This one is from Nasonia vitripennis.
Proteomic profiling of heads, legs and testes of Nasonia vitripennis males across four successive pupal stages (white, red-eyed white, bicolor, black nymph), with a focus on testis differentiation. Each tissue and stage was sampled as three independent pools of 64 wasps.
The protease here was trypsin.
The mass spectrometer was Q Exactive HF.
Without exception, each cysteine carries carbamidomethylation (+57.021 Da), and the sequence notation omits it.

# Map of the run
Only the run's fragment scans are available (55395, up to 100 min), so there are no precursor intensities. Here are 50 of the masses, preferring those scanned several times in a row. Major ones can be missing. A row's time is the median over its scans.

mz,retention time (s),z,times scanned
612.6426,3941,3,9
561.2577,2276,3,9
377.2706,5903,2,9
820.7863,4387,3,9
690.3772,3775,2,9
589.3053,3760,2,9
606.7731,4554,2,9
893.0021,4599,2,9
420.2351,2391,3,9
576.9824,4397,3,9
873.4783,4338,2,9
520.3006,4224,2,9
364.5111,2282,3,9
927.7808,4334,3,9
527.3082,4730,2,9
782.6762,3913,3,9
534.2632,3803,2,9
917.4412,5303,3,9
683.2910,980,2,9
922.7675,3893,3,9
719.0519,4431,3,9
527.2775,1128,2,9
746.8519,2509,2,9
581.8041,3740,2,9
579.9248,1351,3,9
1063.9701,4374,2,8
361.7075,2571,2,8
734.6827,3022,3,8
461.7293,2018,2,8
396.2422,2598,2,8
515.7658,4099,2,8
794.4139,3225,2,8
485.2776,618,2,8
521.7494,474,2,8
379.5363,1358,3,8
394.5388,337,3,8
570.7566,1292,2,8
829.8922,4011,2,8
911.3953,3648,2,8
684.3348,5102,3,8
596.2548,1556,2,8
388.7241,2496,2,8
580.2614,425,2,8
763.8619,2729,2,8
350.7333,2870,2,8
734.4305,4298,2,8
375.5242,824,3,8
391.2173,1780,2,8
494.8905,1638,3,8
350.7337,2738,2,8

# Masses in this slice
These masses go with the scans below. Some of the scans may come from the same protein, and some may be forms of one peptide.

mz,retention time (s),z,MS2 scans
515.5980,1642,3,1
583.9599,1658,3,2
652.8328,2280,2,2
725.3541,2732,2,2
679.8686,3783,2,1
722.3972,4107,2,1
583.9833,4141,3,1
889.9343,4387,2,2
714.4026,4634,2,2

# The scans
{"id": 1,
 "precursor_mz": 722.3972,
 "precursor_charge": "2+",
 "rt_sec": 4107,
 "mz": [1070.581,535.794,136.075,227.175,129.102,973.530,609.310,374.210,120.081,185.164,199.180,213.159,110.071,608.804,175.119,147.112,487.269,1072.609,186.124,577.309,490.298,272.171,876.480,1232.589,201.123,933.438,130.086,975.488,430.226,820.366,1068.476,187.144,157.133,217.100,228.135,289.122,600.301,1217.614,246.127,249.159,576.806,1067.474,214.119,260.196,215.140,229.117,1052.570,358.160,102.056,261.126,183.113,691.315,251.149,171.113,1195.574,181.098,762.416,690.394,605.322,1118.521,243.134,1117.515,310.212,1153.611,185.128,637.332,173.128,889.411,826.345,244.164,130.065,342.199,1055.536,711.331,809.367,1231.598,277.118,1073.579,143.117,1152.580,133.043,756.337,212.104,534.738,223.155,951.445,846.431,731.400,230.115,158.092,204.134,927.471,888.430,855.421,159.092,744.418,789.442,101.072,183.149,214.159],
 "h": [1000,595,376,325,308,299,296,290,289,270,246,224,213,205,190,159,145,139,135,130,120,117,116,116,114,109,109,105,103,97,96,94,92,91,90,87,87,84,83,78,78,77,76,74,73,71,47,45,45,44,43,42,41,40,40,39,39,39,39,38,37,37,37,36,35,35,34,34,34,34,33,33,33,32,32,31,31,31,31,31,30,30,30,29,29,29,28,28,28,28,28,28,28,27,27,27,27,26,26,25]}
Assignment: IIM[+15.9949]PPSALDTLTR
Chance of being right: 99%
Ion assignments: {"175.119": "y1", "490.298": "y4", "605.322": "y5", "789.442": "y7", "876.480": "y8", "973.530": "y9", "487.269": "y9²⁺", "1070.581": "y10", "535.794": "y10²⁺", "1217.614": "y11", "609.310": "y11²⁺", "227.175": "b2", "374.210": "b3", "1055.536": "b10", "158.092": "y1-NH3", "430.226": "y8-NH3²⁺", "1052.570": "y10-H2O", "1153.611": "y11-CH4SO", "577.309": "y11-CH4SO²⁺", "600.301": "y11-H2O²⁺", "310.212": "b3-CH4SO", "637.332": "b6-H2O", "199.180": "a2", "690.394": "prec-CH4SO²⁺", "157.133": "internal AL-CO", "185.128": "internal AL", "187.144": "internal TL-CO", "201.123": "internal LD-CO", "215.140": "internal TL", "229.117": "internal LD", "261.126": "internal IM[+15.9949]"}

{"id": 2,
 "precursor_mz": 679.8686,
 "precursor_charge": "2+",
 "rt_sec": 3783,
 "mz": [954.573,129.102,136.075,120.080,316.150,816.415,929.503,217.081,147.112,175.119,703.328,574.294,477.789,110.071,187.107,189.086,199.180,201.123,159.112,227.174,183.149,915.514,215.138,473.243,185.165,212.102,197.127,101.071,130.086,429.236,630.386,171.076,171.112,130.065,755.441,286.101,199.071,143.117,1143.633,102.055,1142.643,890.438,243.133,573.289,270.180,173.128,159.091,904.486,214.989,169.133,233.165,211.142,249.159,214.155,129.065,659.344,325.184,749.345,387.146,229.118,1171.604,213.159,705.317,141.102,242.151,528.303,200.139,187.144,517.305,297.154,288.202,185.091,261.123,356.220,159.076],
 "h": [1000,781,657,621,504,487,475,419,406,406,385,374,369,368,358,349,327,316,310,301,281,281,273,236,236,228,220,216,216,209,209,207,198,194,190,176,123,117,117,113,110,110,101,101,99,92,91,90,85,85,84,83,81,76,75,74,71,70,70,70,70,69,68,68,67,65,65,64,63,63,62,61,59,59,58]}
Assignment: SESTPNILQTLR
Chance of being right: 99%
Ion assignments: {"175.119": "y1", "288.202": "y2", "517.305": "y4", "630.386": "y5", "954.573": "y8", "477.789": "y8²⁺", "1142.643": "y10", "217.081": "b2", "199.071": "b2-H2O", "286.101": "b3-H2O", "387.146": "b4-H2O", "189.086": "a2", "325.184": "internal PNI", "101.071": "immonium Q", "102.055": "immonium E"}

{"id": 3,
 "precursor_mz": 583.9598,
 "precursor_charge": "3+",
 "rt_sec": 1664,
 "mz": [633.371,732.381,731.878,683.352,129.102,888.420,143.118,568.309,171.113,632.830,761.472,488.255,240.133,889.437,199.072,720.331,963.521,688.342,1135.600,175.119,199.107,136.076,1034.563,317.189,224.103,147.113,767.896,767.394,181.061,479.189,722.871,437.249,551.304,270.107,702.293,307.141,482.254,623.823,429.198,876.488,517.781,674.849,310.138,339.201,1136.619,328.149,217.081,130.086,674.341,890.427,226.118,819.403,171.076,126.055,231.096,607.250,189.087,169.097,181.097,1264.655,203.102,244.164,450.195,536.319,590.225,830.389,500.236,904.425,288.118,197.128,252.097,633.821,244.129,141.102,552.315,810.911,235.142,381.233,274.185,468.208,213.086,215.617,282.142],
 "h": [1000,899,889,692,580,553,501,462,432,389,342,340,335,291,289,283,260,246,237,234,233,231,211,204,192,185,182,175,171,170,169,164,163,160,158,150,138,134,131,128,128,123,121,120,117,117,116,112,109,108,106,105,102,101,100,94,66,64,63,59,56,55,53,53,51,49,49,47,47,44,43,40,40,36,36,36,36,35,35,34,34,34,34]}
Assignment: ESAPTETASDKPVYVR
Chance of being right: 99%
Ion assignments: {"175.119": "y1", "274.185": "y2", "437.249": "y3", "536.319": "y4", "633.371": "y5", "317.189": "y5²⁺", "761.472": "y6", "381.233": "y6²⁺", "876.488": "y7", "963.521": "y8", "1034.563": "y9", "517.781": "y9²⁺", "1135.600": "y10", "568.309": "y10²⁺", "1264.655": "y11", "632.830": "y11²⁺", "683.352": "y12²⁺", "731.878": "y13²⁺", "488.255": "y13³⁺", "767.394": "y14²⁺", "810.911": "y15²⁺", "217.081": "b2", "288.118": "b3", "623.823": "y11-H2O²⁺", "674.341": "y12-H2O²⁺", "674.849": "y12-NH3²⁺", "722.871": "y13-H2O²⁺", "199.072": "b2-H2O", "270.107": "b3-H2O", "468.208": "b5-H2O", "189.087": "a2", "141.102": "internal AP-CO", "169.097": "internal AP", "171.113": "internal PT-CO", "181.097": "internal PT-H2O", "197.128": "internal PV", "199.107": "internal PT", "203.102": "internal TE-CO", "213.086": "internal TE-H2O", "231.096": "internal TE", "244.129": "internal DK", "310.138": "internal PTE-H2O", "328.149": "internal PTE", "429.198": "internal PTET", "500.236": "internal PTETA", "136.076": "immonium Y", "732.381": "y13²⁺ isotope", "767.896": "y14²⁺ isotope"}

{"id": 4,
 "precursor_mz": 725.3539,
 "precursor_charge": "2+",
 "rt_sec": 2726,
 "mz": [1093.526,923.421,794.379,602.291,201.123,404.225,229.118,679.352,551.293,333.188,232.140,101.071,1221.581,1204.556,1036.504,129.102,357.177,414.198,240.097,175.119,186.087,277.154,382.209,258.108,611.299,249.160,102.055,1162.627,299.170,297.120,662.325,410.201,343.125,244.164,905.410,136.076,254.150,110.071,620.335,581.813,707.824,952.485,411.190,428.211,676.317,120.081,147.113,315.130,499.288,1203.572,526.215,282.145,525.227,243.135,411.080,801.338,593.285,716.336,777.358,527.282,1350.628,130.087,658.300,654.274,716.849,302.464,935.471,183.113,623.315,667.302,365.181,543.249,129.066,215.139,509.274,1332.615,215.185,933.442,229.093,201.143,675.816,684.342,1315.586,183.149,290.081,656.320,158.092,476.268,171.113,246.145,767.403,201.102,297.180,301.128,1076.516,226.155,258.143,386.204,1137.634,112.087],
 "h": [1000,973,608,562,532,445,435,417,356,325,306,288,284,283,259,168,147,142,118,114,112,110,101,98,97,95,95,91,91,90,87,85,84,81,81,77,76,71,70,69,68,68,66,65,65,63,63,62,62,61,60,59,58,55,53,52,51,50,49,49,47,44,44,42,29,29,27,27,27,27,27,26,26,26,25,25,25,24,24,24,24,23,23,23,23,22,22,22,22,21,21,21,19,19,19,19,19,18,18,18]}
Assignment: VEQGLEDQFATGR
Chance of being right: 99%
Ion assignments: {"175.119": "y1", "232.140": "y2", "333.188": "y3", "404.225": "y4", "551.293": "y5", "679.352": "y6", "794.379": "y7", "923.421": "y8", "1036.504": "y9", "1093.526": "y10", "1221.581": "y11", "611.299": "y11²⁺", "1350.628": "y12", "675.816": "y12²⁺", "229.118": "b2", "357.177": "b3", "414.198": "b4", "527.282": "b5", "656.320": "b6", "158.092": "y1-NH3", "662.325": "y6-NH3", "777.358": "y7-NH3", "905.410": "y8-H2O", "1203.572": "y11-H2O", "1204.556": "y11-NH3", "602.291": "y11-H2O²⁺", "1332.615": "y12-H2O", "667.302": "y12-NH3²⁺", "509.274": "b5-H2O", "201.123": "a2", "386.204": "a4", "499.288": "a5", "171.113": "internal GL", "186.087": "internal QG", "215.139": "internal LE-CO", "240.097": "internal EQ-H2O", "243.135": "internal LE", "258.108": "internal EQ", "297.120": "internal EQG-H2O", "299.170": "internal QGL", "315.130": "internal EQG", "428.211": "internal EQGL", "101.071": "immonium Q", "102.055": "immonium E", "112.087": "immonium R-NH3", "120.081": "immonium F"}

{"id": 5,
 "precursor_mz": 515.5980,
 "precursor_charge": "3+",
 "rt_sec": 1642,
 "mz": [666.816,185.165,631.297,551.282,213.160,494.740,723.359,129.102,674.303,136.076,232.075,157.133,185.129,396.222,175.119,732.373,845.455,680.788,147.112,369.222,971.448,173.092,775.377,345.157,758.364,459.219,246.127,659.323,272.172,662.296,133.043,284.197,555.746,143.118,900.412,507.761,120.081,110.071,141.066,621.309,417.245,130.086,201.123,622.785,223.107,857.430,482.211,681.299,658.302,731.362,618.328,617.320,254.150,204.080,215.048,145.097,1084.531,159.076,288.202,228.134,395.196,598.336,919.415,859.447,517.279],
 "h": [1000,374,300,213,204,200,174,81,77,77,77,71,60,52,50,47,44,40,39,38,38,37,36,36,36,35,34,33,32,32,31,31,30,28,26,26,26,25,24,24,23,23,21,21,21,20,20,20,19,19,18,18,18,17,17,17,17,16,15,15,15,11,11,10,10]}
Assignment: VLACIASRPGQCGR
Chance of being right: 99%
Ion assignments: {"175.119": "y1", "674.303": "y6", "459.219": "y8²⁺", "494.740": "y9²⁺", "551.282": "y10²⁺", "631.297": "y11²⁺", "666.816": "y12²⁺", "723.359": "y13²⁺", "213.160": "b2", "284.197": "b3", "900.412": "y8-NH3", "971.448": "y9-NH3", "1084.531": "y10-NH3", "622.785": "y11-NH3²⁺", "658.302": "y12-NH3²⁺", "185.165": "a2", "141.066": "internal AS-H2O", "157.133": "internal LA-CO", "159.076": "internal AS", "185.129": "internal LA", "204.080": "internal AC-CO", "232.075": "internal AC", "345.157": "internal LAC", "133.043": "immonium C(cam)"}

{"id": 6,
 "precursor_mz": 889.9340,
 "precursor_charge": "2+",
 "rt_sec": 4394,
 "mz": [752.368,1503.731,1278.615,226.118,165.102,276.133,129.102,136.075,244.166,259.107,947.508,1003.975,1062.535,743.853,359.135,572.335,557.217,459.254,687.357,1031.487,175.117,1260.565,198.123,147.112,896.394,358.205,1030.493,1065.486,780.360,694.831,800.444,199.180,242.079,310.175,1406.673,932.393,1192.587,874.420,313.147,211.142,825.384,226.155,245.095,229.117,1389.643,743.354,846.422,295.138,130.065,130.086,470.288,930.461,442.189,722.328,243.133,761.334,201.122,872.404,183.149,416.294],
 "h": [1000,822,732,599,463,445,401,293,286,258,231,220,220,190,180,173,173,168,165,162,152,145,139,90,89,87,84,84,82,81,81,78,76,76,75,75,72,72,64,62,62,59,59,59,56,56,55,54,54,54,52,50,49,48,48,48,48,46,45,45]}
Assignment: FQPQSEDFLDITNPK
Chance of being right: 99%
Ion assignments: {"147.112": "y1", "244.166": "y2", "358.205": "y3", "459.254": "y4", "572.335": "y5", "687.357": "y6", "800.444": "y7", "947.508": "y8", "1062.535": "y9", "1278.615": "y11", "1406.673": "y12", "1503.731": "y13", "752.368": "y13²⁺", "276.133": "b2", "129.102": "y1-H2O", "130.086": "y1-NH3", "226.155": "y2-H2O", "1389.643": "y12-NH3", "694.831": "y12-H2O²⁺", "743.354": "y13-H2O²⁺", "743.853": "y13-NH3²⁺", "259.107": "b2-NH3", "198.123": "internal QP-CO", "201.122": "internal LD-CO", "226.118": "internal QP", "229.117": "internal LD", "295.138": "internal PQS-H2O", "313.147": "internal PQS", "442.189": "internal PQSE", "557.217": "internal PQSED"}

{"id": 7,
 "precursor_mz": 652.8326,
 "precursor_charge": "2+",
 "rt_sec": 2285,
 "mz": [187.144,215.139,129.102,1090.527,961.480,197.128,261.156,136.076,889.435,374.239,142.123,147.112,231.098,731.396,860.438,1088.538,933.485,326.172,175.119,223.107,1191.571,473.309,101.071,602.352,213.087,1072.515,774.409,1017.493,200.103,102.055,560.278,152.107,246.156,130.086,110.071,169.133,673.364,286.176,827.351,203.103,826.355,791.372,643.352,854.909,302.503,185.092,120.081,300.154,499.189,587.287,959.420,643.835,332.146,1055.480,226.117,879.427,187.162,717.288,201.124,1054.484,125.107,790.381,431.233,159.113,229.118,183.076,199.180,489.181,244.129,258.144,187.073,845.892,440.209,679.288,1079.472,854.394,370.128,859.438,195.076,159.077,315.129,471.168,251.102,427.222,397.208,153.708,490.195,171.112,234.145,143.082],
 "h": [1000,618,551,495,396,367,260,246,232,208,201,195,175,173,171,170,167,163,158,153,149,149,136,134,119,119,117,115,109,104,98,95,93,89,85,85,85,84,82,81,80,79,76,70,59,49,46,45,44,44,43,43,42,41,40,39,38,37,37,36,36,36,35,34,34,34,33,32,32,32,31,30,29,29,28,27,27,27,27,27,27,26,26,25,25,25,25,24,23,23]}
Assignment: LTETEEEVLNK
Chance of being right: 99%
Ion assignments: {"147.112": "y1", "261.156": "y2", "374.239": "y3", "473.309": "y4", "602.352": "y5", "731.396": "y6", "860.438": "y7", "961.480": "y8", "1090.527": "y9", "1191.571": "y10", "215.139": "b2", "129.102": "y1-H2O", "130.086": "y1-NH3", "244.129": "y2-NH3", "1072.515": "y9-H2O", "587.287": "y10-H2O²⁺", "197.128": "b2-H2O", "326.172": "b3-H2O", "427.222": "b4-H2O", "187.144": "a2", "643.835": "prec-H2O²⁺", "201.124": "internal EV-CO", "203.103": "internal TE-CO", "213.087": "internal TE-H2O", "229.118": "internal EV", "231.098": "internal TE", "332.146": "internal TET", "489.181": "internal ETEE", "102.055": "immonium E"}
Looks chimeric with: TLAQDTLEANAR (2+, m/z 651.84): y1 175.119, y2 246.156, b3 286.176, y4 431.233, y5 560.278, y6 673.364, y7 774.409, y8 889.435, y9 1017.493, y10 1088.538

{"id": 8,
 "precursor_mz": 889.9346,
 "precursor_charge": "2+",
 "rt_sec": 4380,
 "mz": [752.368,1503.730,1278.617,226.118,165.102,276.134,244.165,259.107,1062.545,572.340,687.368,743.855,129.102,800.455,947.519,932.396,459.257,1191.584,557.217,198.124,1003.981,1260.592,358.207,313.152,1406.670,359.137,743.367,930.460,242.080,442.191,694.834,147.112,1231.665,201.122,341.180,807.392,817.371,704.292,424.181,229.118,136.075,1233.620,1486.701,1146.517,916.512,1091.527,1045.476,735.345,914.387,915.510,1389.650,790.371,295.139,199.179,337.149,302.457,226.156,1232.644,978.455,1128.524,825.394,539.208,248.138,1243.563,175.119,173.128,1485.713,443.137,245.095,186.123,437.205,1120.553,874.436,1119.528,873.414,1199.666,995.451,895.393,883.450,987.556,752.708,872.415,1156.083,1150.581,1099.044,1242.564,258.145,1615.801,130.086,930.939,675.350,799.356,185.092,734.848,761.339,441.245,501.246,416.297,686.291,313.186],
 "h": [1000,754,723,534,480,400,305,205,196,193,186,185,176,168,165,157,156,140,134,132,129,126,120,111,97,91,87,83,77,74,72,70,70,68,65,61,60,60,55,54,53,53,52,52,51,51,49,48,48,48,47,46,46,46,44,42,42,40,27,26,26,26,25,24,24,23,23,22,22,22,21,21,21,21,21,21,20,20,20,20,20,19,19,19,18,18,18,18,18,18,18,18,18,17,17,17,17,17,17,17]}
The same precursor as scan 6 and at about the same time. The peaks in common include scan 6's y6, y7, y8, y9, y11, y12, y13 and y13²⁺.
Assignment: FQPQSEDFLDITNPK
Chance of being right: 99%
Ion assignments: {"147.112": "y1", "244.165": "y2", "358.207": "y3", "459.257": "y4", "572.340": "y5", "687.368": "y6", "800.455": "y7", "947.519": "y8", "1062.545": "y9", "1191.584": "y10", "1278.617": "y11", "1406.670": "y12", "1503.730": "y13", "752.368": "y13²⁺", "276.134": "b2", "501.246": "b4", "129.102": "y1-H2O", "130.086": "y1-NH3", "226.156": "y2-H2O", "341.180": "y3-NH3", "441.245": "y4-H2O", "1389.650": "y12-NH3", "694.834": "y12-H2O²⁺", "1485.713": "y13-H2O", "1486.701": "y13-NH3", "743.367": "y13-H2O²⁺", "743.855": "y13-NH3²⁺", "807.392": "y14-H2O²⁺", "259.107": "b2-NH3", "248.138": "a2", "198.124": "internal QP-CO", "201.122": "internal LD-CO", "226.118": "internal QP", "229.118": "internal LD", "295.139": "internal PQS-H2O", "313.152": "internal PQS", "442.191": "internal PQSE", "557.217": "internal PQSED", "704.292": "internal PQSEDF"}

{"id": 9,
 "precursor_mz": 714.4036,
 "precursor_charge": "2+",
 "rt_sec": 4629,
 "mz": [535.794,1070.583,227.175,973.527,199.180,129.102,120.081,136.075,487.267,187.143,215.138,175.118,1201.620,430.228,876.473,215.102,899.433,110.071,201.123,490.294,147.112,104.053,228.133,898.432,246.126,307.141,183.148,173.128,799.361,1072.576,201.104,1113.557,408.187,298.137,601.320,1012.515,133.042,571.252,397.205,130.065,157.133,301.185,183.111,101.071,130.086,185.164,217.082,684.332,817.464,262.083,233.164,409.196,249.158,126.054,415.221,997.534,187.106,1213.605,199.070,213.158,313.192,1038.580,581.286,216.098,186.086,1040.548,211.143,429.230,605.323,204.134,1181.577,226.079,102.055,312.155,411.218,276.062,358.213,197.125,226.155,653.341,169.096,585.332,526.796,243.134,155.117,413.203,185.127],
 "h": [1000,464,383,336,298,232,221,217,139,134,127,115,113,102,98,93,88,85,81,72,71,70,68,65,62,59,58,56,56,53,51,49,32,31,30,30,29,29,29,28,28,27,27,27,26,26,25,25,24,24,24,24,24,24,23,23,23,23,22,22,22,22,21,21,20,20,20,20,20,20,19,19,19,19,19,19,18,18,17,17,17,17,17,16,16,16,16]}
Against scan 1, this peptide measures about 15.99 Da lighter. Recurring here: that scan's y1, y4, y5, y8, y9, y9²⁺, y10 and y10²⁺. Shifted by that mass: scan 1's y11 to 1201.620.
Assignment: IIMPPSALDTLTR
Chance of being right: 99%
Ion assignments: {"175.118": "y1", "490.294": "y4", "605.323": "y5", "876.473": "y8", "973.527": "y9", "487.267": "y9²⁺", "1070.583": "y10", "535.794": "y10²⁺", "1201.620": "y11", "227.175": "b2", "358.213": "b3", "430.228": "y8-NH3²⁺", "199.180": "a2", "157.133": "internal AL-CO", "185.127": "internal AL", "187.143": "internal TL-CO", "199.070": "internal DT-H2O", "215.138": "internal TL", "217.082": "internal DT", "104.053": "immonium M"}
Looks chimeric with: VDVTLVDLYTCK (2+, m/z 713.37): y1 147.112, b2 215.102, y2 307.141, y3 408.187, y4 571.252, y5 684.332, y6 799.361, y7 898.432

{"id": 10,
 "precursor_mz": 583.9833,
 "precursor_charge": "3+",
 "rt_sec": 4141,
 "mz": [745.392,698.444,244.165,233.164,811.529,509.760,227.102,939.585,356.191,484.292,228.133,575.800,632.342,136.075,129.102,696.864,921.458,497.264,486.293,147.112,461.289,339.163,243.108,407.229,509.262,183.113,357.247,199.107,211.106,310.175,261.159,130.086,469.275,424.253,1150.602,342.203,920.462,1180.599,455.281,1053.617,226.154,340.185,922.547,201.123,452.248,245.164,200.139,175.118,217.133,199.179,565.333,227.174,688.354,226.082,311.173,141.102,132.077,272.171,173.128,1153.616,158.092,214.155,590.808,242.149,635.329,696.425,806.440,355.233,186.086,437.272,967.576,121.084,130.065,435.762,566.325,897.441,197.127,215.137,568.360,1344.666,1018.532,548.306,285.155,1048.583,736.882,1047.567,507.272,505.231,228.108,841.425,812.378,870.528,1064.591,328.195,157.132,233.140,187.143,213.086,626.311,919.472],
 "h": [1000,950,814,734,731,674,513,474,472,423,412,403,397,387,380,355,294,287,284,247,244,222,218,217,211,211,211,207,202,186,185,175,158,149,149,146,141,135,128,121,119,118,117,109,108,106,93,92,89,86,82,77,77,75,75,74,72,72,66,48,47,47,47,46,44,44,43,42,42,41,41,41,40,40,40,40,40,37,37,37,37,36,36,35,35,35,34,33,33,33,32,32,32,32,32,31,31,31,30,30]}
Assignment: LFPEIPRPFNTQYK
Chance of being right: 99%
Ion assignments: {"147.112": "y1", "310.175": "y2", "897.441": "y7", "1150.602": "y9", "575.800": "y9²⁺", "632.342": "y10²⁺", "696.864": "y11²⁺", "745.392": "y12²⁺", "497.264": "y12³⁺", "261.159": "b2", "129.102": "y1-H2O", "130.086": "y1-NH3", "211.106": "y3-NH3²⁺", "688.354": "y11-NH3²⁺", "736.882": "y12-NH3²⁺", "233.164": "a2", "340.185": "internal PEI", "136.075": "immonium Y"}
Looks chimeric with: LNQLLVELPK (2+, m/z 583.86): b2 228.133, y2 244.165, b3 356.191, y3 357.247, b4 469.275, y4 486.293, y6 698.444, y7 811.529, y8 939.585

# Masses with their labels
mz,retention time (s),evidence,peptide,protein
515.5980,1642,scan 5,VLACIASRPGQCGR,40S ribosomal protein S8 (A0A7M7G4N5)
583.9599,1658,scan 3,ESAPTETASDKPVYVR,Ubiquitin fusion degradation protein 1 homolog (A0A7M7G7C0)
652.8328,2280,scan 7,LTETEEEVLNK,40S ribosomal protein S8 (A0A7M7G4N5)
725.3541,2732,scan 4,VEQGLEDQFATGR,40S ribosomal protein S8 (A0A7M7G4N5)
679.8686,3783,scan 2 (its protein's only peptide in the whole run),SESTPNILQTLR,Phosphorylase b kinase regulatory subunit (A0A7M7HB53) (rests on one peptide)
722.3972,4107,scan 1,IIM[+15.9949]PPSALDTLTR,Ubiquitin fusion degradation protein 1 homolog (A0A7M7G7C0)
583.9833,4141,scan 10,LFPEIPRPFNTQYK,Ubiquitin fusion degradation protein 1 homolog (A0A7M7G7C0)
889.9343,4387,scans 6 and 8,FQPQSEDFLDITNPK,Ubiquitin fusion degradation protein 1 homolog (A0A7M7G7C0)
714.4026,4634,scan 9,IIMPPSALDTLTR,Ubiquitin fusion degradation protein 1 homolog (A0A7M7G7C0)

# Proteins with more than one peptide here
- Scans 1, 3, 6, 8, 9 and 10: 4 peptides of Ubiquitin fusion degradation protein 1 homolog (A0A7M7G7C0). These scans cover residues 4-17, 38-50, 117-131 and 232-247 of its 294 residues.
- Scans 4, 5 and 7: 3 peptides of 40S ribosomal protein S8 (100117715, A0A7M7G4N5). These scans cover residues 129-139 and 158-184 of its 208 residues.